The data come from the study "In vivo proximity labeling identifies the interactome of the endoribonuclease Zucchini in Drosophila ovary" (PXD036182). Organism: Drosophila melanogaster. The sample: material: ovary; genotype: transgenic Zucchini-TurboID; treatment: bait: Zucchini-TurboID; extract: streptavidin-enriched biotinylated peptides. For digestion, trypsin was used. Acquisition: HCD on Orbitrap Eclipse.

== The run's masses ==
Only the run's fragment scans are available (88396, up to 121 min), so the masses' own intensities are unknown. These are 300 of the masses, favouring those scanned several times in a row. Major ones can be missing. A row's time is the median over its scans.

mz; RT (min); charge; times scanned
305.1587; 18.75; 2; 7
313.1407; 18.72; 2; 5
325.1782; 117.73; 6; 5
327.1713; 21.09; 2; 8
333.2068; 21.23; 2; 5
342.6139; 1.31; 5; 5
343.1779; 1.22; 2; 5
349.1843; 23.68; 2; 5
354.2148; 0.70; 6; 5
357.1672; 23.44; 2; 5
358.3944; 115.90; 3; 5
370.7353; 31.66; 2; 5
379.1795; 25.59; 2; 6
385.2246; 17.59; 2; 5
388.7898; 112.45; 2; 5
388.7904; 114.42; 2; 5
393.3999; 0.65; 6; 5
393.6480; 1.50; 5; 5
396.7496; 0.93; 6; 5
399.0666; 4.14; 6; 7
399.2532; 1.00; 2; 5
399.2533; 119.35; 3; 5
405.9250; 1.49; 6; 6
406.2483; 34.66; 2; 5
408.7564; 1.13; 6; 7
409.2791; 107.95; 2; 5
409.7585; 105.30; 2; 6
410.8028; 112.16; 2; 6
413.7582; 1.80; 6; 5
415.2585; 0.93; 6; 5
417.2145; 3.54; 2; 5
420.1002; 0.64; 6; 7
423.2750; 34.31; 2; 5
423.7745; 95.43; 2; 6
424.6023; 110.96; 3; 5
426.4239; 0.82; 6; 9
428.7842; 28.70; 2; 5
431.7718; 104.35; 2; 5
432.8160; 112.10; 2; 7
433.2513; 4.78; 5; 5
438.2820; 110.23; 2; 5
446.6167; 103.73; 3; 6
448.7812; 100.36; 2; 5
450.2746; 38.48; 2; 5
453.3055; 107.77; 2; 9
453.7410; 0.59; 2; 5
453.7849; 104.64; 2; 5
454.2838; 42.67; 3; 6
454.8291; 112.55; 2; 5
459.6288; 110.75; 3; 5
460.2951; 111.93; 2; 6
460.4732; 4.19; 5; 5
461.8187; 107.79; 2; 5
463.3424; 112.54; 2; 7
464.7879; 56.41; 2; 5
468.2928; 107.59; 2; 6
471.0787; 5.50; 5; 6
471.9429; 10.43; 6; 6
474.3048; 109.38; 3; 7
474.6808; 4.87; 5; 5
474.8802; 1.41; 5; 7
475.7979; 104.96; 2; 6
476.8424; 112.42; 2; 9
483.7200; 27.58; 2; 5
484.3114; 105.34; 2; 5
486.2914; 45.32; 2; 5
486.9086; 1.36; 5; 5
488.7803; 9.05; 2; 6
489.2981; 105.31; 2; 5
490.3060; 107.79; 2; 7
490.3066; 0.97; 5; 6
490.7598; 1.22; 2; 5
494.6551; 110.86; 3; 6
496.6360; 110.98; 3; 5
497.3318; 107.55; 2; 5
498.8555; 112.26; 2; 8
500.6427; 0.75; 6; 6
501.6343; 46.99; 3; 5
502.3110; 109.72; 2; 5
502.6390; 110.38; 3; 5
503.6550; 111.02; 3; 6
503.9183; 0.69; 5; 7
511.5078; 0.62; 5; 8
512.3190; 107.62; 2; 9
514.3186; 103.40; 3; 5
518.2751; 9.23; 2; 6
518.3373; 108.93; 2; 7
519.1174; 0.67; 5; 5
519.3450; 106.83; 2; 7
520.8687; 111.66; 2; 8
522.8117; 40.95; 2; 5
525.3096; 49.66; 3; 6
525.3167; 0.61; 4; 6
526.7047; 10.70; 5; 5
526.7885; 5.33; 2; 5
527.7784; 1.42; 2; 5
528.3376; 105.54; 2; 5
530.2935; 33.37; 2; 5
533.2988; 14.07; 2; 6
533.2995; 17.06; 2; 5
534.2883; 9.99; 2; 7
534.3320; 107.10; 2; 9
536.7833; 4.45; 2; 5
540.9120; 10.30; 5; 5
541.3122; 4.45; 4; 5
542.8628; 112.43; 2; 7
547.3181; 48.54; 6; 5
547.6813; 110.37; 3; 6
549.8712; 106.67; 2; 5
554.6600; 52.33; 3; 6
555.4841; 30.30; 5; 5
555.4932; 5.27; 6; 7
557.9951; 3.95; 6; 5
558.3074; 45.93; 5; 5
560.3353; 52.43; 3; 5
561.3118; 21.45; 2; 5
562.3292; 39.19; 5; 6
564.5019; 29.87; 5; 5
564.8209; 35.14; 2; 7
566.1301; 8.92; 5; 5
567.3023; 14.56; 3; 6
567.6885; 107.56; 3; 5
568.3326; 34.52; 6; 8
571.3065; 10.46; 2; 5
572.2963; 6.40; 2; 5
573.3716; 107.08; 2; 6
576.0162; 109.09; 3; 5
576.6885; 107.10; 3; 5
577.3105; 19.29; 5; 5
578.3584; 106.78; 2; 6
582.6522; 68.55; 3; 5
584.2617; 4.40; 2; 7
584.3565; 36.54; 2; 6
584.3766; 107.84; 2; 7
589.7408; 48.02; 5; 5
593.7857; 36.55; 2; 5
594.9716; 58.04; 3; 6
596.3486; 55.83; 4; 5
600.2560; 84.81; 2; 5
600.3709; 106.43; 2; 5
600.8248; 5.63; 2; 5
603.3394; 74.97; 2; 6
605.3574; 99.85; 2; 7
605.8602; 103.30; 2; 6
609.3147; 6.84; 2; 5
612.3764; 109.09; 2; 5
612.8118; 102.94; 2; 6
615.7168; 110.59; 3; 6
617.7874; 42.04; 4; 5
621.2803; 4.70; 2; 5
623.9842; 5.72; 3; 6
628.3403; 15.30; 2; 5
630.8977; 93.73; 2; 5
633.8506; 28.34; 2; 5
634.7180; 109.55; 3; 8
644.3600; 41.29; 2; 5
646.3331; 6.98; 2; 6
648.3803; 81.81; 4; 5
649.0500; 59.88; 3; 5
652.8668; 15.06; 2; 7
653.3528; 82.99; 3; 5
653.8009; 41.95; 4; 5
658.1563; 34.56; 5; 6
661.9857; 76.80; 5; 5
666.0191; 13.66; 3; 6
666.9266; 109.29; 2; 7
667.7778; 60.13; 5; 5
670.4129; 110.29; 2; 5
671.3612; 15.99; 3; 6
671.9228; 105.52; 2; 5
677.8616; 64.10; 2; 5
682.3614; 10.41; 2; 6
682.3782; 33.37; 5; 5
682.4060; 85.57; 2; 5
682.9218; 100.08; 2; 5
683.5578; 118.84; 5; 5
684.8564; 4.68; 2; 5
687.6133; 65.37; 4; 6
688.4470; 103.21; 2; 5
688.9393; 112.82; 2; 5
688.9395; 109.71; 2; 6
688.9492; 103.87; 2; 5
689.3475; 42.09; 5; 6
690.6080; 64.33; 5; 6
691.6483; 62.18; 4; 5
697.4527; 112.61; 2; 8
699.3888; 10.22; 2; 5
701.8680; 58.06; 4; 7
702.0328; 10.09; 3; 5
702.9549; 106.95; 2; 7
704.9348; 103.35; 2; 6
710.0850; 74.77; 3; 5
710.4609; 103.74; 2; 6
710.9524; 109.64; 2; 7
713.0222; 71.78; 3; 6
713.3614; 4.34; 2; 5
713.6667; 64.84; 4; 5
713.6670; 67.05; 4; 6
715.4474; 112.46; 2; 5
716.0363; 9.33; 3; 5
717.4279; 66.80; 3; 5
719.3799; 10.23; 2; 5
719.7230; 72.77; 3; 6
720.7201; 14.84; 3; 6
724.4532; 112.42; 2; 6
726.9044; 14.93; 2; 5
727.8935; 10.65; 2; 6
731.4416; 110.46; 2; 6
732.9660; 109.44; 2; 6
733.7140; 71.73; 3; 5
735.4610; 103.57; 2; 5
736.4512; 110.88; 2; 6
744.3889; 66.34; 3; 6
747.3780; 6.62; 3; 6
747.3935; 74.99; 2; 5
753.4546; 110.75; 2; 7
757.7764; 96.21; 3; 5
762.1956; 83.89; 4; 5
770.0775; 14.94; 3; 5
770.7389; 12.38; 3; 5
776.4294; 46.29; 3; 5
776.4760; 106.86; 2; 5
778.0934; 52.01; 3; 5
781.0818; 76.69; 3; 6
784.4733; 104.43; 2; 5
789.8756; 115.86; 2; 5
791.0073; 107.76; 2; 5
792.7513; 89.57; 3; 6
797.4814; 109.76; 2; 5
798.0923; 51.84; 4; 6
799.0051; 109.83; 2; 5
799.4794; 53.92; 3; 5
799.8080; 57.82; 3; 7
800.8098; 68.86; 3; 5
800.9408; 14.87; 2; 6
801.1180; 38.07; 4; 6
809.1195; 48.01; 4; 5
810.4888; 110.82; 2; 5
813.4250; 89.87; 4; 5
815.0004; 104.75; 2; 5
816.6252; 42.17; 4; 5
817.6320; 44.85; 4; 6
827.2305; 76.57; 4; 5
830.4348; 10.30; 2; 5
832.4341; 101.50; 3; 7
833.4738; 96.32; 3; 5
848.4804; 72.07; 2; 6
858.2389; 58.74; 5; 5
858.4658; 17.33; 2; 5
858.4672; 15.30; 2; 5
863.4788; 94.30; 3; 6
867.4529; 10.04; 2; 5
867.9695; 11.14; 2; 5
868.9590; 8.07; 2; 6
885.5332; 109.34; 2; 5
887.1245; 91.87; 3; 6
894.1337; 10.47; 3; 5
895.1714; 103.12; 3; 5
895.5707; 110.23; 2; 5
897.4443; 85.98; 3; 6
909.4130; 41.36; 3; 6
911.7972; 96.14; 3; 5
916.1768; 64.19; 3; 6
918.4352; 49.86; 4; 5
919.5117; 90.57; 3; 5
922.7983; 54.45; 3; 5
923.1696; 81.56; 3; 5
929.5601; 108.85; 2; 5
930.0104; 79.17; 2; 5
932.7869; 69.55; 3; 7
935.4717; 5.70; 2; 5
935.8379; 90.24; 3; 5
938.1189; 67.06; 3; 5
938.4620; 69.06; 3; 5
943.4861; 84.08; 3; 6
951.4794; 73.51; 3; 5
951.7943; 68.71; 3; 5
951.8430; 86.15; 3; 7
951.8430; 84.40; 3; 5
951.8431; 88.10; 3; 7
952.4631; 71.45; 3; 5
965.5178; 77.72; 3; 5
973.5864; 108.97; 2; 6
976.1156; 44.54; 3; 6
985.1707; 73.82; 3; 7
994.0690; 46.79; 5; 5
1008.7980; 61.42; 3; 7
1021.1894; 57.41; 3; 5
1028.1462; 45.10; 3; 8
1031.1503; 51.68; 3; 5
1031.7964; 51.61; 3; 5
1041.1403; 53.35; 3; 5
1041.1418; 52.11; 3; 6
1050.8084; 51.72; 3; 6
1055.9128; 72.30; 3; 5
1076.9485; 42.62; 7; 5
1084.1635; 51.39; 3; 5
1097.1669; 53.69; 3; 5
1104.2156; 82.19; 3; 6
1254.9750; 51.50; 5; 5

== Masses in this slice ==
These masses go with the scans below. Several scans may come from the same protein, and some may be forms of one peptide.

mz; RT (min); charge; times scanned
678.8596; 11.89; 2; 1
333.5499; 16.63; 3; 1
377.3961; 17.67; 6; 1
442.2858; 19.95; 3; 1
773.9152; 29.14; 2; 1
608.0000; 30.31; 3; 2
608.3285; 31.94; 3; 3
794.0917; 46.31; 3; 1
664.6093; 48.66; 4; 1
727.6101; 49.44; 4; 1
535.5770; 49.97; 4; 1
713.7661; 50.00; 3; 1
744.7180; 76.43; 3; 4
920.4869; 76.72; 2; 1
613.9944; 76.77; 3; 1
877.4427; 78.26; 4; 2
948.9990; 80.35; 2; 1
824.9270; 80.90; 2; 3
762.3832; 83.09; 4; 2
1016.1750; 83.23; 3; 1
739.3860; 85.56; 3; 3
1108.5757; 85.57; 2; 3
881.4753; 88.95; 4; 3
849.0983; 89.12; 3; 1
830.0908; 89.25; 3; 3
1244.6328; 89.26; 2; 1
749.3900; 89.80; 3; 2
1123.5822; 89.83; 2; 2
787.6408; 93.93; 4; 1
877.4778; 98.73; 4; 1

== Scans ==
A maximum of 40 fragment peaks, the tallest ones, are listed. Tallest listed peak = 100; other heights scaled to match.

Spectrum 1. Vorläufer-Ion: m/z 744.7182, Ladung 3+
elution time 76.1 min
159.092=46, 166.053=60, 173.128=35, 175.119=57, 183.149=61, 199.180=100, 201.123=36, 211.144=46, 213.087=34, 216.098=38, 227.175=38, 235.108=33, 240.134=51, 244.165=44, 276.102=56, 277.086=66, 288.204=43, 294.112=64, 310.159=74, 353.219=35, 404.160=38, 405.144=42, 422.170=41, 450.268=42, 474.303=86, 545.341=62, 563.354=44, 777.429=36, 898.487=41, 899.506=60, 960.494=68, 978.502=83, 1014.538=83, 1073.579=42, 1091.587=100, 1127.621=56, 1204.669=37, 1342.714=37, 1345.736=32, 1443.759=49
Candidate sequences: {"KYSVWIGGSILASLSTFQQM[Oxidation]": "90%"}
Source protein: Actin-5C (Act5C, P10987) (or a close relative)
Ions assigned: 1091.587 b10; 978.502 b9; 960.494 b9-18; 277.086 y2-17; 294.112 y2; 166.053 y1; 276.102 y2-18; 159.092 W immonium; 405.144 y3-17; 1073.579 b10-18; 422.170 y3; 404.160 y3-18; 1204.669 b11; 777.429 b6

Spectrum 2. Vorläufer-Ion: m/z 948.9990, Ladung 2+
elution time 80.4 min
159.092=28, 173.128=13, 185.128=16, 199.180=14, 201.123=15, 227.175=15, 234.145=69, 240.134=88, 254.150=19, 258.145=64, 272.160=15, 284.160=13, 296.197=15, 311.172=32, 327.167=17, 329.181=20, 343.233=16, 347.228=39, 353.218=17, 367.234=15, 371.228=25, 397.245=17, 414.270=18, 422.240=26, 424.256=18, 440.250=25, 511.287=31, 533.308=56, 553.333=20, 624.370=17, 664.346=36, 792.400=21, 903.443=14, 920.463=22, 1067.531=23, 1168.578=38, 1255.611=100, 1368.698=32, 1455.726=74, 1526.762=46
Candidate sequences: {"GSILASLSTFQQMWISK": "99%"}
Source protein: Actin-5C (Act5C, P10987) (or a close relative)
Ions assigned: 1255.611 y10; 240.134 b3-18; 1455.726 y12; 234.145 y2; 258.145 b3; 533.308 y4; 1526.762 y13; 347.228 y3; 1168.578 y9; 664.346 y5; 1368.698 y11; 511.287 b6-18; 159.092 W immonium; 371.228 b4; 1067.531 y8; 920.463 y7; 792.400 y6; 254.150 int LAS-18; 424.256 b5-18; 353.218 b4-18; 624.370 b7-18; 343.233 a4; 185.128 int LA; 201.123 int SI; 272.160 int LAS; 227.175 int IL; 903.443 y7-17; 199.180 int IL-28; 173.128 int SI-28

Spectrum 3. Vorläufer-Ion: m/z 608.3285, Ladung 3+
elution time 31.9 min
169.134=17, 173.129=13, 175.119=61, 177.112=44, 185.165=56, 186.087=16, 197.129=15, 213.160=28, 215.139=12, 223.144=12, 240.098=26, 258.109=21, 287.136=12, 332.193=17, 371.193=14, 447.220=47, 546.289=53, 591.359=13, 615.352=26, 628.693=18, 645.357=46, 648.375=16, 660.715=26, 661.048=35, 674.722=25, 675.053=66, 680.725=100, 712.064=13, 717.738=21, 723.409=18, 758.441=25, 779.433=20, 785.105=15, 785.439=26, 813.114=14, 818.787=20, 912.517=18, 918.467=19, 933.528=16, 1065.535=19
Candidate sequences: {"FKGTVAAEGGFLVVN[Deamidated]GQK": "90%"}
Source protein: Glyceraldehyde-3-phosphate dehydrogenase 2 (Gapdh2, P07487) (or a close relative)
Ions assigned: 546.289 y5; 447.220 y4; 645.357 y6; 240.098 int AEG-18; 758.441 y7; 258.109 int AEG; 1065.535 b11; 918.467 b10; 332.193 y3; 371.193 int VAAE

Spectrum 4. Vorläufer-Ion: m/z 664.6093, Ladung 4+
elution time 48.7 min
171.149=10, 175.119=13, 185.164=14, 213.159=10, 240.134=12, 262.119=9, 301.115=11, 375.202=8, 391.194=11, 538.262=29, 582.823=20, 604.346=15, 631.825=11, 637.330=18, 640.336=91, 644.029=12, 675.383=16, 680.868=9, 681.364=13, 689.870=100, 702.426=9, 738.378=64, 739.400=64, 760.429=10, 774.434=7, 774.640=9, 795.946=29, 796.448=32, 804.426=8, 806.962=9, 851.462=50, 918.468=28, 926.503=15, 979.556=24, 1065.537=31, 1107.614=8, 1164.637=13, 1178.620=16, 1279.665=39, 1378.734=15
Compared with scan 3, this peptide measures about 832.44 Da heavier. Recurring here: that scan's b10 and b11. Shifted by that mass: scan 3's y3 to 1164.637 (y10 here), y4 to 1279.665 (y11 here), y5 to 1378.734 (y12 here).
Candidate sequences: {"FKGTVAAEGGFLVVN[Deamidated]GQKITVFSER": "99%"}
Source protein: Glyceraldehyde-3-phosphate dehydrogenase 2 (Gapdh2, P07487) (or a close relative)
Ions assigned: 689.870 y12^2+; 640.336 y11^2+; 738.378 y6; 739.400 y13^2+; 851.462 y7; 1279.665 y11; 796.448 y14^2+ iso1; 1065.537 b11; 795.946 y14^2+; 538.262 y4; 918.468 b10; 979.556 y8; 582.823 y10^2+; 637.330 y5; 1178.620 b12; 675.383 b7; 926.503 y17^2+; 1378.734 y12; 604.346 b6; 185.164 int LV-28; 175.119 y1; 1164.637 y10; 681.364 y12-18^2+ iso1; 301.115 int N[Deamidated]GQ; 391.194 y3; 631.825 y11-17^2+; 213.159 int LV; 680.868 y12-18^2+; 262.119 int GGF; 375.202 int GGFL; 1107.614 y9; 804.426 b8

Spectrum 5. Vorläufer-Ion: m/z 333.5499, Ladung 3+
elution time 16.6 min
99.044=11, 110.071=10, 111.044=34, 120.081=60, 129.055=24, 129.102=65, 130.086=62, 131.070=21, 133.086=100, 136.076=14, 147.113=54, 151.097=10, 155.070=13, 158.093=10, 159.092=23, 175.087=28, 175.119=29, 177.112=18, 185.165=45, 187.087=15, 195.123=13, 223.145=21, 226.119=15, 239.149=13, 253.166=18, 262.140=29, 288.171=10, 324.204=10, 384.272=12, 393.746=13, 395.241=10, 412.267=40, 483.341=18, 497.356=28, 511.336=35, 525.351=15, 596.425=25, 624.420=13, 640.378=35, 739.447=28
Candidate sequences: {"LVLRAAIDK": "99%"}
Source protein: Glyceraldehyde-3-phosphate dehydrogenase 2 (Gapdh2, P07487) (or a close relative)
Ions assigned: 129.102 y1-18; 130.086 y1-17; 147.113 y1; 185.165 a2; 412.267 int LRAA; 262.140 y2; 596.425 a6; 624.420 b6; 393.746 y7^2+

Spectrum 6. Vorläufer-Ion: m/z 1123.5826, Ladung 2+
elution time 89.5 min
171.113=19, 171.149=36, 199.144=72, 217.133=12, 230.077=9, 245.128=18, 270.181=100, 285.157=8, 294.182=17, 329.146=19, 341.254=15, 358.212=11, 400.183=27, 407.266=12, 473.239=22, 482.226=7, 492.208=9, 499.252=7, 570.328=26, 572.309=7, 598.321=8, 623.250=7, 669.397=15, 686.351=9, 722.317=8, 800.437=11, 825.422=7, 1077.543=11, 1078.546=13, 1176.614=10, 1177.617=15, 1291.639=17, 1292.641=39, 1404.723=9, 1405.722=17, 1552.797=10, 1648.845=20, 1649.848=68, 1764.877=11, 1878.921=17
Candidate sequences: {"VVAVNDPFIDVNYMVYLFK": "99%"}
Source protein: Glyceraldehyde-3-phosphate dehydrogenase 2 (Gapdh2, P07487) (or a close relative)
Ions assigned: 270.181 b3; 199.144 b2; 171.149 a2; 400.183 int AVND; 570.328 y4; 473.239 int DPFI; 1648.845 y13; 171.113 int VA; 329.146 int VND; 245.128 int PF; 1291.639 y10; 294.182 y2; 669.397 y5; 1078.546 y8 iso1; 217.133 int PF-28; 407.266 y3; 358.212 int PFI; 1077.543 y8; 800.437 y6; 1176.614 y9; 686.351 int PFIDVN; 1404.723 y11; 492.208 int DVNY; 230.077 int ND; 285.157 int AVN; 598.321 b6; 825.422 b8-17; 572.309 int PFIDV

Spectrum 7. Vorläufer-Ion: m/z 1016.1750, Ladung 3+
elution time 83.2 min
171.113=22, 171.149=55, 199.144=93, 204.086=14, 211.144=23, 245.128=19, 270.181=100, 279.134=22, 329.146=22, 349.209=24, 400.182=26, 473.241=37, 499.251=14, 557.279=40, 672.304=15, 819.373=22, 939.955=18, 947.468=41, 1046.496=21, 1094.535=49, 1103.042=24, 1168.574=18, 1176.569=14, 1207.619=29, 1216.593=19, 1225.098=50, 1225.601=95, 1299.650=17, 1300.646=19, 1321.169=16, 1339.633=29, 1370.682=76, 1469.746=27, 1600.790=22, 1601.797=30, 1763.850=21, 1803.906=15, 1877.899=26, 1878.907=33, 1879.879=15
Relative to scan 6, this peptide measures about 800.35 Da heavier. Recurring here: scan 6's b2 and b3. Shifted by that mass: that scan's y2 to 1094.535 (y9 here), y3 to 1207.619 (y10 here), y4 to 1370.682 (y11 here), y5 to 1469.746 (y12 here), y6 to 1600.790 (y13 here).
Candidate sequences: {"VVAVNDPFIDVNYMVYLFKFDSTHGR": "99%"}
Source protein: Glyceraldehyde-3-phosphate dehydrogenase 2 (Gapdh2, P07487) (or a close relative)
Ions assigned: 270.181 b3; 1225.601 y20^2+ iso1; 199.144 b2; 1370.682 y11; 171.149 a2; 1225.098 y20^2+; 1094.535 y9; 947.468 y8; 557.279 y5; 473.241 int DPFI; 1878.907 y15 iso1; 1601.797 y13 iso1; 1207.619 y10; 1339.633 y22^2+; 1469.746 y12; 400.182 int AVND; 1877.899 y15; 1103.042 y18^2+; 329.146 int VND; 819.373 y7; 171.113 int VA; 1600.790 y13; 1046.496 y17^2+; 1763.850 y14; 245.128 int PF; 1216.593 y20-17^2+; 672.304 y6; 1176.569 y19^2+

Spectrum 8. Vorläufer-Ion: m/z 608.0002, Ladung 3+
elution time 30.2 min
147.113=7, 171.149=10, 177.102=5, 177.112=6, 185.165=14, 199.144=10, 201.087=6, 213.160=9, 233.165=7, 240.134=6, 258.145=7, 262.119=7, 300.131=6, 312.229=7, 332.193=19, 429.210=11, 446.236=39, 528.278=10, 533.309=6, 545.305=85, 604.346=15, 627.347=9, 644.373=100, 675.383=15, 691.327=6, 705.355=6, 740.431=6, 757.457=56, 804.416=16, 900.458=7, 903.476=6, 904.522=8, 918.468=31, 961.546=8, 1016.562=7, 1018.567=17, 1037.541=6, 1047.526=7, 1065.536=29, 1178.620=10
Compared with scan 3, this peptide measures about 0.98 Da lighter. Shared peaks include that scan's b10, b11 and y3. Shifted by that mass: that scan's y4 to 446.236, y5 to 545.305, y6 to 644.373, y7 to 757.457.
Candidate sequences: {"FKGTVAAEGGFLVVNGQK": "99%"}
Source protein: Glyceraldehyde-3-phosphate dehydrogenase 2 (Gapdh2, P07487) (or a close relative)
Ions assigned: 644.373 y6; 545.305 y5; 757.457 y7; 446.236 y4; 918.468 b10; 1065.536 b11; 332.193 y3; 1018.567 y10; 675.383 b7; 604.346 b6; 185.165 int LV-28; 429.210 y4-17; 171.149 int VV-28; 528.278 y5-17; 1178.620 b12; 199.144 int VV; 213.160 int LV; 627.347 y6-17; 961.546 y9; 904.522 y8; 147.113 y1; 312.229 int LVV; 262.119 int GGF; 1047.526 b11-18; 900.458 b10-18; 258.145 y2-17; 300.131 int NGQ; 1037.541 a11; 740.431 y7-17; 533.309 b5; 201.087 int AE

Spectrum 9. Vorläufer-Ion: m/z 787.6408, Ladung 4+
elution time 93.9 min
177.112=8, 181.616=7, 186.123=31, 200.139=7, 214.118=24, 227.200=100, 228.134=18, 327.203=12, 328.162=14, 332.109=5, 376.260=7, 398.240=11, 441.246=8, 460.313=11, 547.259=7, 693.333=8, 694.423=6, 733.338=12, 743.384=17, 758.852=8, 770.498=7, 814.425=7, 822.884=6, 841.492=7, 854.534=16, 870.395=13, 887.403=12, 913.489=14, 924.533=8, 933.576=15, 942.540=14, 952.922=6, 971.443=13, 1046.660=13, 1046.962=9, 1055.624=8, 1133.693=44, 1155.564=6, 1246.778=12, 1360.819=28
Candidate sequences: {"KPQVLQFTLSTMEQMTEALTHWNSGGGR": "99%"}
Source protein: Queuine tRNA-ribosyltransferase accessory subunit 2 (CG3434, Q9VSZ6)
Ions assigned: 743.384 b13-18^2+; 942.540 b8; 870.395 y8; 971.443 y9; 887.403 y16^2+; 733.338 y7; 1046.962 y19^2+; 693.333 y13^2+; 924.533 b8-18; 1055.624 b9; 758.852 y14^2+; 547.259 y6; 841.492 b7; 952.922 y17^2+; 694.423 b6; 822.884 y15^2+; 1155.564 y11

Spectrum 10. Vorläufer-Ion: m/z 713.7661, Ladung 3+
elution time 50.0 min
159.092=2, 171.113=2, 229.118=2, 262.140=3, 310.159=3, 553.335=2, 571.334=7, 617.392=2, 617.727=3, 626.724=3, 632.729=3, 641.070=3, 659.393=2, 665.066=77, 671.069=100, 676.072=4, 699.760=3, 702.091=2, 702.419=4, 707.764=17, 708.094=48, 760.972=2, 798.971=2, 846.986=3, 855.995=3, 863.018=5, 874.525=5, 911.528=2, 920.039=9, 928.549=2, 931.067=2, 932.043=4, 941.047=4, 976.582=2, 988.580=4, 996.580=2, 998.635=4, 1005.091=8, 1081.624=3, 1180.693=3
Candidate sequences: {"IGINGFGRIGRLVLRAAIDK": "60%", "none of these": "40%"}
Source protein: Glyceraldehyde-3-phosphate dehydrogenase 2 (Gapdh2, P07487) (or a close relative), if the peptide is right
Ions assigned: 708.094 precursor-17^3+; 707.764 precursor-18^3+; 920.039 y17-17^2+; 1005.091 y19-17^2+; 571.334 b11^2+; 874.525 b17-17^2+; 863.018 y16-17^2+; 676.072 y19^3+; 988.580 b19-17^2+; 998.635 y9; 262.140 y2; 931.067 b18-17^2+; 171.113 b2; 976.582 y18-17^2+; 928.549 b9; 760.972 y14-17^2+

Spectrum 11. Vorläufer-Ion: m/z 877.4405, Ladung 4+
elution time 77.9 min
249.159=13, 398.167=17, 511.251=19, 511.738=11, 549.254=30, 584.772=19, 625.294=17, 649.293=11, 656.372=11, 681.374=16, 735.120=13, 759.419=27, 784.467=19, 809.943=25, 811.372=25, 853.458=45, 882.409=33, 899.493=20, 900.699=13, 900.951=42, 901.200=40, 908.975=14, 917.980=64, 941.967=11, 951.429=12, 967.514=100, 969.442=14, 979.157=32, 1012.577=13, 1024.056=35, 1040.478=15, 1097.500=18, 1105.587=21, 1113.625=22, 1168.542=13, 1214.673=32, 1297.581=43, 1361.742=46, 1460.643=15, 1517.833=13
Candidate sequences: {"DPANINWASAGAEYIVESTGVFTTIDKASTHLK": "70%", "PDANINWASAGAEYIVESTGVFTTIDKASTHLK": "25%"}
Source protein: Glyceraldehyde-3-phosphate dehydrogenase 2 (Gapdh2, P07487), if the peptide is right
Ions assigned under the best match: 967.514 y18^2+; 917.980 y17^2+; 1361.742 y12; 853.458 y16^2+; 1297.581 b13; 1024.056 y19^2+; 882.409 b8; 1214.673 y11; 759.419 y14^2+; 811.372 b7; 809.943 y15^2+; 1113.625 y10; 1105.587 y20^2+; 899.493 y8; 511.251 b5; 784.467 y7; 1097.500 b11; 398.167 b4; 625.294 b6; 681.374 y12^2+; 1460.643 b14; 1040.478 b10; 969.442 b9; 908.975 y17-18^2+; 1168.542 b12; 1517.833 y14; 1012.577 y9; 951.429 b9-18; 656.372 y6

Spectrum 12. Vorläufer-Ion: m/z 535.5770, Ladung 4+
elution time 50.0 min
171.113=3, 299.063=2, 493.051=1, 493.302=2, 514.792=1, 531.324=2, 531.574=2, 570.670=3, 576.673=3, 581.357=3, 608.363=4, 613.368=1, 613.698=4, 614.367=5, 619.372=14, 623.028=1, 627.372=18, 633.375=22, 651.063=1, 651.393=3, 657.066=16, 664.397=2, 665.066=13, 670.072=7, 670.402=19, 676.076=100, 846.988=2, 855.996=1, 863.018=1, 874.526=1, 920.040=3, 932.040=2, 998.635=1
Candidate sequences: {"IGINGFGRIGRLVLRAAIDK": "90%"}
Source protein: Glyceraldehyde-3-phosphate dehydrogenase 2 (Gapdh2, P07487) (or a close relative)
Ions assigned: 676.076 y19^3+; 657.066 y18^3+; 619.372 y17^3+; 665.066 b19^3+; 920.040 y17-17^2+; 171.113 b2; 581.357 y16^3+; 531.574 precursor-17^4+ iso1; 531.324 precursor-17^4+; 493.302 y18^4+ iso1; 863.018 y16-17^2+; 493.051 y18^4+; 998.635 y9; 874.526 b17-17^2+

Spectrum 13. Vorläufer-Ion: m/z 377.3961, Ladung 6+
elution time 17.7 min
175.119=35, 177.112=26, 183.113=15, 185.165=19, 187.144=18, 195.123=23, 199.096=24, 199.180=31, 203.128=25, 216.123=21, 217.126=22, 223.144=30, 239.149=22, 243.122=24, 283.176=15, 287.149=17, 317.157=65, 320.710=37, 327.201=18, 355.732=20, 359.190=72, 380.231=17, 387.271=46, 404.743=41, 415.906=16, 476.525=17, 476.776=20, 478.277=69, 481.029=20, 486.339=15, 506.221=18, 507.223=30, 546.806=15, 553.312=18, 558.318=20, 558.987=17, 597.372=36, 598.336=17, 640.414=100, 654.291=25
Candidate sequences: not identified

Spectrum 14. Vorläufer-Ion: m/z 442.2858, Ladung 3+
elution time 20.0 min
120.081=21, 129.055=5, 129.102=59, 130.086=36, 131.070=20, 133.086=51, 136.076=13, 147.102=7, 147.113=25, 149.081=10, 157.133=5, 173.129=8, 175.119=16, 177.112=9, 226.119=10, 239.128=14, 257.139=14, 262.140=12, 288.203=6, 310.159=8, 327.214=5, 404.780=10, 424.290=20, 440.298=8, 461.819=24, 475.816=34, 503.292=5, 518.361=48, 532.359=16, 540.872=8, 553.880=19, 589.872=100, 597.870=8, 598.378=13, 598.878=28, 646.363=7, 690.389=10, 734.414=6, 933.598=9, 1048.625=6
Candidate sequences: {"IGRLVLRAAIDK": "99%"}
Source protein: Glyceraldehyde-3-phosphate dehydrogenase 2 (Gapdh2, P07487) (or a close relative)
Ions assigned: 589.872 b11^2+; 129.102 y1-18; 130.086 y1-17; 475.816 b9^2+; 147.113 y1; 532.359 b10^2+; 262.140 y2; 404.780 b7^2+; 933.598 b9-17; 597.870 y11-17^2+; 440.298 b4; 327.214 b3

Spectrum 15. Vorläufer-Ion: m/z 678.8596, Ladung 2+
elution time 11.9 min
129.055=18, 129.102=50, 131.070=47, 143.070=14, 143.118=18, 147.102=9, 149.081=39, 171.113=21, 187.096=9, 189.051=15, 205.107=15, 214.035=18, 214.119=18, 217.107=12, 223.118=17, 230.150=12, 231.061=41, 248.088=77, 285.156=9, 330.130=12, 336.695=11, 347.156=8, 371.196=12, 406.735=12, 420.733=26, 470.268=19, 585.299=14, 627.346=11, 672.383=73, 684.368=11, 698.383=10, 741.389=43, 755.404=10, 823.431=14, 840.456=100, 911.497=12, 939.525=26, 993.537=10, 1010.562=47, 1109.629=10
Candidate sequences: {"AAIDKGANVVAVND": "99%"}
Source protein: Glyceraldehyde-3-phosphate dehydrogenase 2 (Gapdh2, P07487)
Ions assigned: 840.456 b9; 248.088 y2; 1010.562 b11; 741.389 b8; 231.061 y2-17; 939.525 b10; 420.733 b9^2+; 171.113 int VA; 470.268 b10^2+; 214.119 int NV; 143.118 int VA-28; 823.431 b9-17; 330.130 y3-17; 371.196 b4; 627.346 b7; 993.537 b11-17; 1109.629 b12; 285.156 int ANV; 347.156 y3

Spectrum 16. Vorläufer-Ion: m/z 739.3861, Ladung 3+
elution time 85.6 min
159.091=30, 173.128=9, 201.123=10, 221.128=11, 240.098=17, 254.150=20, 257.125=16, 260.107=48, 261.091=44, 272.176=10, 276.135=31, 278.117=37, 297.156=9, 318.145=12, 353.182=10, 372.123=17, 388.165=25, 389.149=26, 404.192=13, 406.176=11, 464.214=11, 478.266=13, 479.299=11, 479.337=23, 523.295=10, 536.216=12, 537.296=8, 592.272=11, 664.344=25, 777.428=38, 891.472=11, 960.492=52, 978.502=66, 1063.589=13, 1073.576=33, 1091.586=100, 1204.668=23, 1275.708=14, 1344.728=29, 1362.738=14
Compared with scan 1, this peptide measures about 16.00 Da lighter. Recurring here: scan 1's b6, b9, b10 and b11. Shifted by that mass: scan 1's y2 to 278.117, y3 to 406.176.
Candidate sequences: {"KYSVWIGGSILASLSTFQQM": "99%"}
Source protein: Actin-5C (Act5C, P10987) (or a close relative)
Ions assigned: 1091.586 b10; 978.502 b9; 960.492 b9-18; 260.107 y2-18; 261.091 y2-17; 777.428 b6; 278.117 y2; 1073.576 b10-18; 276.135 int FQ; 159.091 W immonium; 1344.728 b13-18; 389.149 y3-17; 664.344 b5; 388.165 y3-18; 1204.668 b11; 257.125 int QQ; 1275.708 b12; 1362.738 b13; 478.266 b4; 1063.589 a10; 404.192 int FQQ; 536.216 y4-17; 406.176 y3; 891.472 b8; 464.214 int STFQ; 201.123 int SI; 173.128 int SI-28; 537.296 b10-18^2+

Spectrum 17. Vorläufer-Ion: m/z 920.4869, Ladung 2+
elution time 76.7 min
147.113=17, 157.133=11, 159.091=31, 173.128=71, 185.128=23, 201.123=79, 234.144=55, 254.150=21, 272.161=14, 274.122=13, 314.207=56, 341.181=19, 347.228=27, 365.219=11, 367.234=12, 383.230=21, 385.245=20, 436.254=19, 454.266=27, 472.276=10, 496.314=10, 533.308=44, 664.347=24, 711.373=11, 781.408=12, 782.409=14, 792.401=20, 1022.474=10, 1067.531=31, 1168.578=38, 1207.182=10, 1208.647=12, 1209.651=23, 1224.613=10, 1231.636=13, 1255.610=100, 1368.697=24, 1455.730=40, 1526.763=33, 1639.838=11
Compared with scan 2, the neutral mass is about 57.02 Da lighter. The peaks in common include that scan's y5, y6, y8, y9, y10, y11, y12 and y13. Moved by the same mass: scan 2's b3 to 201.123 (b2 here), b4 to 314.207 (b3 here).
Candidate sequences: {"SILASLSTFQQMWISK": "99%"}
Source protein: Actin-5C (Act5C, P10987) (or a close relative)
Ions assigned: 1255.610 y10; 201.123 b2; 173.128 a2; 314.207 b3; 234.144 y2; 533.308 y4; 1455.730 y12; 1168.578 y9; 1526.763 y13; 159.091 W immonium; 1067.531 y8; 454.266 b5-18; 347.228 y3; 664.347 y5; 1368.697 y11; 185.128 int LA; 254.150 int LAS-18; 792.401 y6; 385.245 b4; 147.113 y1; 272.161 int LAS; 367.234 b4-18; 1639.838 y14; 157.133 int LA-28; 472.276 b5

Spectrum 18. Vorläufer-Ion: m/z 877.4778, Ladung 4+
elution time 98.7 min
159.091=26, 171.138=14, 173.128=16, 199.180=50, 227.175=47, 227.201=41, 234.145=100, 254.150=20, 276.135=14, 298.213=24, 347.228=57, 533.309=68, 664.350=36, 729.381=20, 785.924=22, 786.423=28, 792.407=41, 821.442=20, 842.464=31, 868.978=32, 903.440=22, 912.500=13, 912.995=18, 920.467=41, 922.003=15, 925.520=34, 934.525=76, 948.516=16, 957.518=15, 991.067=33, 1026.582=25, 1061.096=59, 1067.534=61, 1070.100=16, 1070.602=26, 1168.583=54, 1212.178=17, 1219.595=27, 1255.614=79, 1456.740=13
Compared with scan 2, the neutral mass is about 1609.90 Da heavier. Recurring here: that scan's y3, y4, y5, y6, y7, y8, y9 and y10.
Candidate sequences: {"IIAPPERKYSVWIGGSILASLSTFQQMWISK": "99%"}
Source protein: Actin-5C (Act5C, P10987) (or a close relative)
Ions assigned: 234.145 y2; 1255.614 y10; 934.525 b17^2+; 533.309 y4; 1067.534 y8; 1061.096 b20-18^2+; 347.228 y3; 1168.583 y9; 199.180 a2; 227.175 b2; 920.467 y7; 792.407 y6; 664.350 y5; 925.520 b17-18^2+; 991.067 b18^2+; 868.978 b16-18^2+; 1070.602 b20^2+ iso1; 159.091 W immonium; 1026.582 b19^2+; 298.213 b3; 903.440 y7-17; 1212.178 b23-17^2+; 1070.100 b20^2+; 948.516 b26^3+; 276.135 int FQ

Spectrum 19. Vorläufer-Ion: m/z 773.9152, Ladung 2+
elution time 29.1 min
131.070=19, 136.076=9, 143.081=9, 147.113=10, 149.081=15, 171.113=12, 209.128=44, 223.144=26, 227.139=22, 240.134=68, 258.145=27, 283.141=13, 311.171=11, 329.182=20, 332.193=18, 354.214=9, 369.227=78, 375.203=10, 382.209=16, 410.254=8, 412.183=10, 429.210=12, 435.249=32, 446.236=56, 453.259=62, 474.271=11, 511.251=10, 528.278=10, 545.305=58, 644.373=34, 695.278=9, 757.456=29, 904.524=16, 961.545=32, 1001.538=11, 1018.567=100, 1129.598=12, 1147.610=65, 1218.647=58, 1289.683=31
Against scan 8, this peptide measures about 275.16 Da lighter. Recurring here: scan 8's y3, y4, y5, y6, y7, y8, y9 and y10. Shifted by that mass: that scan's b5 to 258.145 (b3 here), b6 to 329.182 (b4 here).
Candidate sequences: {"GTVAAEGGFLVVNGQK": "99%"}
Source protein: Glyceraldehyde-3-phosphate dehydrogenase 2 (Gapdh2, P07487) (or a close relative)
Ions assigned: 1018.567 y10; 240.134 b3-18; 1147.610 y11; 545.305 y5; 1218.647 y12; 446.236 y4; 644.373 y6; 961.545 y9; 1289.683 y13; 757.456 y7; 258.145 b3; 329.182 b4; 332.193 y3; 382.209 b5-18; 904.524 y8; 1129.598 y11-18; 429.210 y4-17; 171.113 int VA; 311.171 b4-18; 1001.538 y10-17; 375.203 int GGFL; 528.278 y5-17; 511.251 b6-18; 147.113 y1; 143.081 int AA

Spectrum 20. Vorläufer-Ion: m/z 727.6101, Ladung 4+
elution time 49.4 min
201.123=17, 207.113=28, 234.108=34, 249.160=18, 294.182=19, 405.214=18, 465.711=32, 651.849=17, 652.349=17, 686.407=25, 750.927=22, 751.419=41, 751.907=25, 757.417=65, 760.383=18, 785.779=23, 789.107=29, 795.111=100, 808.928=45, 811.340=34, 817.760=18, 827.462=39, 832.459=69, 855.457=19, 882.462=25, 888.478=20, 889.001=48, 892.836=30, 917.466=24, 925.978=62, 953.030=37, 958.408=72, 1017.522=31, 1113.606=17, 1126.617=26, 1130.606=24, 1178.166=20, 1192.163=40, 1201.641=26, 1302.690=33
Candidate sequences: {"TGC[Carbamidomethyl]SKGYGFVSFNSLTALEKIENEQK": "90%"}
Source protein: GM17572p (CG33714-RA, C4IXV9)
Ions assigned: 958.408 b9; 925.978 y16^2+; 808.928 y14^2+; 811.340 b8; 1302.690 y11; 1017.522 y8; 1201.641 y10; 751.907 y13^2+; 882.462 y15^2+; 1130.606 y9; 917.466 y16-17^2+; 888.478 y7; 760.383 y6; 652.349 y11^2+ iso1; 651.849 y11^2+

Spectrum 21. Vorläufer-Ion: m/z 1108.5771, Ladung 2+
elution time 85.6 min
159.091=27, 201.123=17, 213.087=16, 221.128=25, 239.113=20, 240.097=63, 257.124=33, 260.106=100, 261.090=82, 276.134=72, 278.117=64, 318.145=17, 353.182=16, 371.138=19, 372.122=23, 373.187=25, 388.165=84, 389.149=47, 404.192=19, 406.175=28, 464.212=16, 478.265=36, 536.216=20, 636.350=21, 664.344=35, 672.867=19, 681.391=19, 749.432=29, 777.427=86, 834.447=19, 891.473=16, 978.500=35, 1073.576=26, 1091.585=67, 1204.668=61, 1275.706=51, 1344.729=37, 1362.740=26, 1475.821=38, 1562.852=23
The same neutral mass as scan 16, in a different charge state and at about the same time. Recurring here: that scan's b8, b9, b10, b11, b12, b13, y2 and y3.
Candidate sequences: {"KYSVWIGGSILASLSTFQQM": "99%"}
Source protein: Actin-5C (Act5C, P10987) (or a close relative)
Ions assigned: 260.106 y2-18; 777.427 b6; 388.165 y3-18; 261.090 y2-17; 276.134 int FQ; 1091.585 b10; 278.117 y2; 1204.668 b11; 1275.706 b12; 389.149 y3-17; 1475.821 b14; 1344.729 b13-18; 478.265 b4; 664.344 b5; 978.500 b9; 257.124 int QQ; 749.432 a6; 406.175 y3; 159.091 W immonium; 1073.576 b10-18; 1362.740 b13; 373.187 int SVW; 1562.852 b15; 636.350 a5; 536.216 y4-17; 404.192 int FQQ; 672.867 b13-18^2+; 834.447 b7; 201.123 int SI; 891.473 b8; 464.212 int STFQ

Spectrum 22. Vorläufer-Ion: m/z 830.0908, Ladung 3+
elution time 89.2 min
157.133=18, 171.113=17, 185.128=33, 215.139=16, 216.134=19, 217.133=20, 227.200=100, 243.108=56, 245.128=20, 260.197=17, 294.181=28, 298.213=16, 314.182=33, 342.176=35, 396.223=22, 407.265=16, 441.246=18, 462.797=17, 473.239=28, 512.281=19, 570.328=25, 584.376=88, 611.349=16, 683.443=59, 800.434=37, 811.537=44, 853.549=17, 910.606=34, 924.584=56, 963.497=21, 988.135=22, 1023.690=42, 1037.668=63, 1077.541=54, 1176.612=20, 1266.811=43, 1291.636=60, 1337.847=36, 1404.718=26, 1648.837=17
Compared with scan 6, this peptide measures about 242.10 Da heavier. The peaks in common include that scan's y3, y4, y6, y8, y9, y10, y11 and y13. Moved by the same mass: scan 6's b2 to 441.246 (b5 here), b3 to 512.281 (b6 here).
Candidate sequences: {"GANVVAVNDPFIDVNYMVYLFK": "99%"}
Source protein: Glyceraldehyde-3-phosphate dehydrogenase 2 (Gapdh2, P07487)
Ions assigned: 1291.636 y10; 243.108 b3; 1077.541 y8; 800.434 y6; 342.176 b4; 314.182 a4; 473.239 int DPFI; 294.181 y2; 1404.718 y11; 570.328 y4; 963.497 y7; 1176.612 y9; 512.281 b6; 441.246 b5; 1648.837 y13; 611.349 b7; 407.265 y3
Another precursor seems to contribute: ALLSKGLGLAIIAGSVLVKVPQVLK, charge 3, m/z 829.87; its peaks: 185.128 b2; 260.197 y2; 298.213 b3; 584.376 y5; 683.443 b7; 811.537 y7; 853.549 b9; 910.606 y8; 924.584 b10; 1023.690 y9; 1037.668 b11; 1266.811 y12; 1337.847 y13

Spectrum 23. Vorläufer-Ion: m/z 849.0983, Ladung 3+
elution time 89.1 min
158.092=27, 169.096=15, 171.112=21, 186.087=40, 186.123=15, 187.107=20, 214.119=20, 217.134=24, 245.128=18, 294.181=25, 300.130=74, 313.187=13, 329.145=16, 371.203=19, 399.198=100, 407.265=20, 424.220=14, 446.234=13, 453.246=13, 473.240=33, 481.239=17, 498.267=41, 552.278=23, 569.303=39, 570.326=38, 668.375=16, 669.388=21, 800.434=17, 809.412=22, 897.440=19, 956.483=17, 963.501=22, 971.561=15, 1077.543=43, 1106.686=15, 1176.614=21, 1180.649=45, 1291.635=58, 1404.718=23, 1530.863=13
Against scan 22, the neutral mass is about 57.02 Da heavier. The peaks in common include scan 22's y3, y4, y6, y7, y8, y9, y10 and y11. Moved by the same mass: scan 22's b3 to 300.130, b4 to 399.198, b5 to 498.267, b6 to 569.303, b7 to 668.375.
Candidate sequences: {"[Carbamidomethyl]-GANVVAVNDPFIDVNYMVYLFK": "75%", "none of these": "25%"}
Source protein: Glyceraldehyde-3-phosphate dehydrogenase 2 (Gapdh2, P07487), if the peptide is right
Ions assigned: 399.198 b4; 300.130 b3; 1291.635 y10; 1077.543 y8; 498.267 b5; 186.087 b2; 569.303 b6; 570.326 y4; 473.240 int DPFI; 158.092 a2; 294.181 y2; 217.134 int PF-28; 1404.718 y11; 552.278 b6-17; 963.501 y7; 171.112 int VA; 1176.614 y9; 407.265 y3; 214.119 int NV; 371.203 a4; 897.440 b9; 245.128 int PF; 481.239 b5-17; 800.434 y6; 668.375 b7; 329.145 int VND; 186.123 int NV-28; 424.220 int YLF; 313.187 int NVV

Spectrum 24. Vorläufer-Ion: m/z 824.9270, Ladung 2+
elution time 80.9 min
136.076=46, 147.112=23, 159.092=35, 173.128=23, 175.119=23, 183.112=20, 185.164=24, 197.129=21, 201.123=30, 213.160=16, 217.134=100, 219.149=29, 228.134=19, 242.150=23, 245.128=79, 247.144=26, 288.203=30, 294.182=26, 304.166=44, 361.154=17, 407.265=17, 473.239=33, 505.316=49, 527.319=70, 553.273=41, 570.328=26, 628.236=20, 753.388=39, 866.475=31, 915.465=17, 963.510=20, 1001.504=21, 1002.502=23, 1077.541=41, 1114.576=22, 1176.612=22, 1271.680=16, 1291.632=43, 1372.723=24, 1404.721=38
Relative to scan 6, the neutral mass is about 597.31 Da lighter. The peaks in common include that scan's y2, y3, y4, y8, y9, y10 and y11.
Candidate sequences: {"PFIDVNYMVYLFK": "99%"}
Source protein: Glyceraldehyde-3-phosphate dehydrogenase 2 (Gapdh2, P07487) (or a close relative)
Ions assigned: 217.134 a2; 245.128 b2; 136.076 Y immonium; 1291.632 y10; 1077.541 y8; 1404.721 y11; 473.239 b4; 294.182 y2; 570.328 y4; 147.112 y1; 1176.612 y9; 407.265 y3

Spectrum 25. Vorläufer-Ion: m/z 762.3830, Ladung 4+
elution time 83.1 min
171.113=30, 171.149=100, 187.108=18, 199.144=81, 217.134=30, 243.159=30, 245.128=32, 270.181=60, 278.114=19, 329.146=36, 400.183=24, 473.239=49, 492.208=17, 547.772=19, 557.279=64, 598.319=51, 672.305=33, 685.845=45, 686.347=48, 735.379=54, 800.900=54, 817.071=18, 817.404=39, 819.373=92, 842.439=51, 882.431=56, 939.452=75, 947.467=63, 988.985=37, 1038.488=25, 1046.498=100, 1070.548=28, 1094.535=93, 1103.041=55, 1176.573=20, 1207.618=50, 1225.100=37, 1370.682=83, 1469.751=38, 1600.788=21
Same neutral mass as scan 7, at another charge and at about the same time. The peaks in common include scan 7's y10, y11, y12, y13, y17^2+, y18^2+, y19^2+ and y20^2+.
Candidate sequences: {"VVAVNDPFIDVNYMVYLFKFDSTHGR": "99%"}
Source protein: Glyceraldehyde-3-phosphate dehydrogenase 2 (Gapdh2, P07487) (or a close relative)
Ions assigned: 171.149 a2; 1046.498 y17^2+; 1094.535 y9; 819.373 y7; 1370.682 y11; 199.144 b2; 939.452 y15^2+; 557.279 y5; 947.467 y8; 270.181 b3; 882.431 y14^2+; 1103.041 y18^2+; 800.900 y13^2+; 735.379 y12^2+; 842.439 b8; 598.319 b6; 1207.618 y10; 473.239 int DPFI; 686.347 int PFIDVN; 685.845 y11^2+; 817.404 y20^3+ iso1; 1469.751 y12; 988.985 y16^2+; 1225.100 y20^2+; 329.146 int VND; 672.305 y6; 245.128 int PF; 171.113 int VA; 217.134 int PF-28; 1070.548 b10; 400.183 int AVND; 1600.788 y13; 1176.573 y19^2+; 547.772 y9^2+; 278.114 int NY; 817.071 y20^3+; 492.208 int DVNY

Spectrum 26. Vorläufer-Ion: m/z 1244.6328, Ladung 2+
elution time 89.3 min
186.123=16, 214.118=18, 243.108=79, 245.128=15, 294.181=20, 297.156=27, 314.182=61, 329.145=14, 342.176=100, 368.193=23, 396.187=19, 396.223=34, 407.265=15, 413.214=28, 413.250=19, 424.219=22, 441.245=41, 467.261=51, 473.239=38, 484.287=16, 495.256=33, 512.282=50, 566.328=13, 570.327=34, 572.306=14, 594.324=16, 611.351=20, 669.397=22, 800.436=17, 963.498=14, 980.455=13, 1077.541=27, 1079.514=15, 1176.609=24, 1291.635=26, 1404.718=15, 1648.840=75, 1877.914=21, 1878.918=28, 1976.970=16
The same neutral mass as scan 22, in a different charge state and at about the same time. The peaks in common include that scan's y4, y6, y7, y8, y9, y10, y11 and y13.
Candidate sequences: {"GANVVAVNDPFIDVNYMVYLFK": "99%"}
Source protein: Glyceraldehyde-3-phosphate dehydrogenase 2 (Gapdh2, P07487)
Ions assigned: 342.176 b4; 243.108 b3; 1648.840 y13; 314.182 a4; 512.282 b6; 441.245 b5; 473.239 int DPFI; 570.327 y4; 495.256 b6-17; 1878.918 y15 iso1; 1077.541 y8; 1291.635 y10; 1176.609 y9; 424.219 b5-17; 669.397 y5; 1877.914 y15; 611.351 b7; 294.181 y2; 413.250 a5; 214.118 int NV; 800.436 y6; 594.324 b7-17; 186.123 int NV-28; 484.287 a6; 1976.970 y16; 407.265 y3; 245.128 int PF; 1404.718 y11; 963.498 y7; 572.306 int PFIDV; 329.145 int VND

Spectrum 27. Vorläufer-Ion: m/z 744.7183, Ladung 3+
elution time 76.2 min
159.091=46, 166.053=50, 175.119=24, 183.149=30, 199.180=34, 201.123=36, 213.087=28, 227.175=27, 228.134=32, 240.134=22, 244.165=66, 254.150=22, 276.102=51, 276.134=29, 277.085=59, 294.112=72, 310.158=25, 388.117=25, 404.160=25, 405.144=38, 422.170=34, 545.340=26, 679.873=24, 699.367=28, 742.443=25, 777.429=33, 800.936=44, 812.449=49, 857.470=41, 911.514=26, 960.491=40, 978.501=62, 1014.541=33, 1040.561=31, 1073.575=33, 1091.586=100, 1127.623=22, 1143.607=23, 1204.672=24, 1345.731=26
The same precursor as scan 1 and at about the same time. Recurring here: scan 1's b6, b9, b10, b11, y1, y2 and y3.
Candidate sequences: {"KYSVWIGGSILASLSTFQQM[Oxidation]": "90%"}
Source protein: Actin-5C (Act5C, P10987) (or a close relative)
Ions assigned: 1091.586 b10; 294.112 y2; 978.501 b9; 277.085 y2-17; 276.102 y2-18; 166.053 y1; 159.091 W immonium; 960.491 b9-18; 405.144 y3-17; 201.123 int SI; 199.180 int IL-28; 422.170 y3; 1073.575 b10-18; 777.429 b6; 228.134 int IGG; 276.134 int FQ; 227.175 int IL; 404.160 y3-18; 1204.672 b11

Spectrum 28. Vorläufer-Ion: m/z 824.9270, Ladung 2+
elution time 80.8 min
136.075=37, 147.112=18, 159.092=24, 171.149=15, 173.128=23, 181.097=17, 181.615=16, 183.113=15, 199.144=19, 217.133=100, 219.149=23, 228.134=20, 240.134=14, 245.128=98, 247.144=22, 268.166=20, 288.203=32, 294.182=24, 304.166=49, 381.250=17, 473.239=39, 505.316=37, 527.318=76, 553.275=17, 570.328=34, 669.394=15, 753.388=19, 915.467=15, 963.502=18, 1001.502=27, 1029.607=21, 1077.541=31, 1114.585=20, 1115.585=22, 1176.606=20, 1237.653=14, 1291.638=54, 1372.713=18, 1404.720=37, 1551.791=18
Same precursor as scan 24 and at about the same time. Recurring here: that scan's b4, y1, y2, y4, y8, y9, y10 and y11.
Candidate sequences: {"PFIDVNYMVYLFK": "99%"}
Source protein: Glyceraldehyde-3-phosphate dehydrogenase 2 (Gapdh2, P07487) (or a close relative)
Ions assigned: 217.133 a2; 245.128 b2; 1291.638 y10; 473.239 b4; 1404.720 y11; 136.075 Y immonium; 570.328 y4; 1077.541 y8; 294.182 y2; 1176.606 y9; 147.112 y1; 1551.791 y12; 963.502 y7; 669.394 y5

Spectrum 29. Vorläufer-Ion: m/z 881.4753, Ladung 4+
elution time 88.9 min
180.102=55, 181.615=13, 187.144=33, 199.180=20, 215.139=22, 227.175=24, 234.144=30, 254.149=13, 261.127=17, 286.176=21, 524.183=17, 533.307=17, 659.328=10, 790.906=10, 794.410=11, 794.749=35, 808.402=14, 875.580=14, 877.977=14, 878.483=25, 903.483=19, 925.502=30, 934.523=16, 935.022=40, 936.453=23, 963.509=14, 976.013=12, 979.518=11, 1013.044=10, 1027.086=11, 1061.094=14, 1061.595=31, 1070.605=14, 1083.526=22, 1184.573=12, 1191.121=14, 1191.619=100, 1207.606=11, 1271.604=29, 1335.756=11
Relative to scan 18, the neutral mass is about 15.99 Da heavier. Recurring here: that scan's b2, b17^2+, y2 and y4. Shifted by that mass: that scan's y6 to 808.402, y7 to 936.453, y8 to 1083.526, y9 to 1184.573, y10 to 1271.604.
Candidate sequences: {"IIAPPERKYSVWIGGSILASLSTFQQM[Oxidation]WISK": "90%"}
Source protein: Actin-5C (Act5C, P10987) (or a close relative)
Ions assigned: 1061.595 b20-17^2+; 234.144 y2; 1271.604 y10; 878.483 b16^2+ iso1; 227.175 b2; 936.453 y7; 1083.526 y8; 199.180 a2; 533.307 y4; 934.523 b17^2+; 1061.094 b20-18^2+; 808.402 y6; 877.977 b16^2+; 1184.573 y9; 1207.606 y10-64

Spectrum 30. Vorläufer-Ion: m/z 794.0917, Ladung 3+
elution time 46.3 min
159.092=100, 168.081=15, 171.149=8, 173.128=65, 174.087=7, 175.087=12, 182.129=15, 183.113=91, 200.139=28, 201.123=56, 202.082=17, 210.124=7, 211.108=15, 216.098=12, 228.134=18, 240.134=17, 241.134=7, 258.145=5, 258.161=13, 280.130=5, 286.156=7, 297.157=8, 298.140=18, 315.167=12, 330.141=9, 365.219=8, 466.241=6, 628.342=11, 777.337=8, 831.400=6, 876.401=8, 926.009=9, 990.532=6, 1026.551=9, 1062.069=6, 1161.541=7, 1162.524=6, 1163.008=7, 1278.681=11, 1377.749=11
Candidate sequences: {"GTVAAEGGFLVVNGQKITVFSER via the M+1 peak": "60%", "none of these": "40%"}
Source protein: Glyceraldehyde-3-phosphate dehydrogenase 2 (Gapdh2, P07487) (or a close relative), if the peptide is right
Ions assigned: 240.134 b3-18; 1278.681 y11; 1377.749 y12; 926.009 y17^2+; 990.532 y18^2+; 258.145 b3

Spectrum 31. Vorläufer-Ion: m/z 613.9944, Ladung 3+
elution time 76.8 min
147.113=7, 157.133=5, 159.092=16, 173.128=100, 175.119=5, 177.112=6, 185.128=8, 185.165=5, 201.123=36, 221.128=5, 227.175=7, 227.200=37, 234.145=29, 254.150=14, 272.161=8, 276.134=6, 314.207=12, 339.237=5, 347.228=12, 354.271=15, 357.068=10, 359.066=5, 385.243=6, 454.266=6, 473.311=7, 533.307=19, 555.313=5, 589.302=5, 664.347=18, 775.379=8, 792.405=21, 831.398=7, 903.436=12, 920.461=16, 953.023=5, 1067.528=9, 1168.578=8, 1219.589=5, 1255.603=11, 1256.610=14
Same neutral mass as scan 17, in a different charge state and at about the same time. The peaks in common include scan 17's y2, y3, y4, y5, y6, y8, y9 and y10.
Candidate sequences: {"SILASLSTFQQMWISK": "99%"}
Source protein: Actin-5C (Act5C, P10987) (or a close relative)
Ions assigned: 173.128 a2; 201.123 b2; 234.145 y2; 792.405 y6; 533.307 y4; 664.347 y5; 159.092 W immonium; 920.461 y7; 1256.610 y10 iso1; 254.150 int LAS-18; 903.436 y7-17; 347.228 y3; 314.207 b3; 1255.603 y10; 1067.528 y8; 775.379 y6-17; 1168.578 y9; 185.128 int LA; 272.161 int LAS; 147.113 y1; 227.175 int IL; 385.243 b4; 276.134 int FQ; 454.266 b5-18; 157.133 int LA-28

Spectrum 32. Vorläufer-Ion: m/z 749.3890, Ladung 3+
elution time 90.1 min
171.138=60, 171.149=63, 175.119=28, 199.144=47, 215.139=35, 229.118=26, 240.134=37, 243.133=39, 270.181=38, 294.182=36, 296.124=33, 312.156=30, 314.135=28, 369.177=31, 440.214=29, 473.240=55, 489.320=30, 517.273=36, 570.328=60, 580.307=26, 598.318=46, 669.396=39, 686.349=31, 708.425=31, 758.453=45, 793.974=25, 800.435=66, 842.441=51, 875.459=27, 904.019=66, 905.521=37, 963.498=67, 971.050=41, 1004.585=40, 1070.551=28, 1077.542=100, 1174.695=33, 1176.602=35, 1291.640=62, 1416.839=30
Same neutral mass as scan 6, in a different charge state. Recurring here: that scan's b6, y2, y4, y5, y6, y8, y9 and y10.
Candidate sequences: {"VVAVNDPFIDVNYMVYLFK": "99%"}
Source protein: Glyceraldehyde-3-phosphate dehydrogenase 2 (Gapdh2, P07487) (or a close relative)
Ions assigned: 1077.542 y8; 963.498 y7; 800.435 y6; 171.149 a2; 1291.640 y10; 570.328 y4; 473.240 int DPFI; 842.441 b8; 199.144 b2; 598.318 b6; 669.396 y5; 270.181 b3; 294.182 y2; 1176.602 y9; 686.349 int PFIDVN; 1070.551 b10; 229.118 int ID; 580.307 b6-18

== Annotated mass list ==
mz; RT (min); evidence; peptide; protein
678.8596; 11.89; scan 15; AAIDKGANVVAVND; Gapdh2
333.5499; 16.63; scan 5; LVLRAAIDK; Gapdh2 (or a close relative)
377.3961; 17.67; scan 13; not assigned; -
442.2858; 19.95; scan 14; IGRLVLRAAIDK; Gapdh2 (or a close relative)
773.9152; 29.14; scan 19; GTVAAEGGFLVVNGQK; Gapdh2 (or a close relative)
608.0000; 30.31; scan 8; FKGTVAAEGGFLVVNGQK; Gapdh2 (or a close relative)
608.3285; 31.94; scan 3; FKGTVAAEGGFLVVN[Deamidated]GQK; Gapdh2 (or a close relative)
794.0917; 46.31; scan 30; GTVAAEGGFLVVNGQKITVFSER via the M+1 peak (uncertain); Gapdh2 (or a close relative), if the peptide is right
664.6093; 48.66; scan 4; FKGTVAAEGGFLVVN[Deamidated]GQKITVFSER; Gapdh2 (or a close relative)
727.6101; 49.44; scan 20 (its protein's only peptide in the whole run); TGC[Carbamidomethyl]SKGYGFVSFNSLTALEKIENEQK; GM17572p (C4IXV9) (rests on one peptide)
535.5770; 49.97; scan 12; IGINGFGRIGRLVLRAAIDK; Gapdh2 (or a close relative)
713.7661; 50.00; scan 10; IGINGFGRIGRLVLRAAIDK (uncertain); Gapdh2 (or a close relative), if the peptide is right
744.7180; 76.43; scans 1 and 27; KYSVWIGGSILASLSTFQQM[Oxidation]; Act5C (or a close relative)
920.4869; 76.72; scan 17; SILASLSTFQQMWISK; Act5C (or a close relative)
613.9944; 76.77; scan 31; SILASLSTFQQMWISK; Act5C (or a close relative)
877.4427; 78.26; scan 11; DPANINWASAGAEYIVESTGVFTTIDKASTHLK (uncertain); Gapdh2, if the peptide is right
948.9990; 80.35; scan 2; GSILASLSTFQQMWISK; Act5C (or a close relative)
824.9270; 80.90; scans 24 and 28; PFIDVNYMVYLFK; Gapdh2 (or a close relative)
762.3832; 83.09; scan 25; VVAVNDPFIDVNYMVYLFKFDSTHGR; Gapdh2 (or a close relative)
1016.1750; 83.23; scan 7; VVAVNDPFIDVNYMVYLFKFDSTHGR; Gapdh2 (or a close relative)
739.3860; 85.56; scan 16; KYSVWIGGSILASLSTFQQM; Act5C (or a close relative)
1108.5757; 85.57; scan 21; KYSVWIGGSILASLSTFQQM; Act5C (or a close relative)
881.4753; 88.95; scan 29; IIAPPERKYSVWIGGSILASLSTFQQM[Oxidation]WISK; Act5C (or a close relative)
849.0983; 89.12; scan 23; [Carbamidomethyl]-GANVVAVNDPFIDVNYMVYLFK (uncertain); Gapdh2, if the peptide is right
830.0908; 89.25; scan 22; GANVVAVNDPFIDVNYMVYLFK; Gapdh2
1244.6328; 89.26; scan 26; GANVVAVNDPFIDVNYMVYLFK; Gapdh2
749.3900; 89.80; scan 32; VVAVNDPFIDVNYMVYLFK; Gapdh2 (or a close relative)
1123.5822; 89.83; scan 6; VVAVNDPFIDVNYMVYLFK; Gapdh2 (or a close relative)
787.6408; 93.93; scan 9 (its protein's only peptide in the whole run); KPQVLQFTLSTMEQMTEALTHWNSGGGR; CG3434 (rests on one peptide)
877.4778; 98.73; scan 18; IIAPPERKYSVWIGGSILASLSTFQQMWISK; Act5C (or a close relative)

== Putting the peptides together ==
- Scans 1, 2, 16, 17, 18, 21, 27, 29 and 31: 4 peptides of Actin-5C (Act5C, P10987). These scans cover residues 330-360 of its 376 residues. Each could also come from a close relative.
- Scans 3, 4, 5, 6, 7, 8, 12, 14, 15, 19, 22, 24, 25, 26, 28 and 32: 11 peptides of Glyceraldehyde-3-phosphate dehydrogenase 2 (Gapdh2, P07487). These scans cover residues 4-77 of its 332 residues. 9 of the peptides could also come from a close relative. Scans 10, 11, 23 and 30 may belong here too.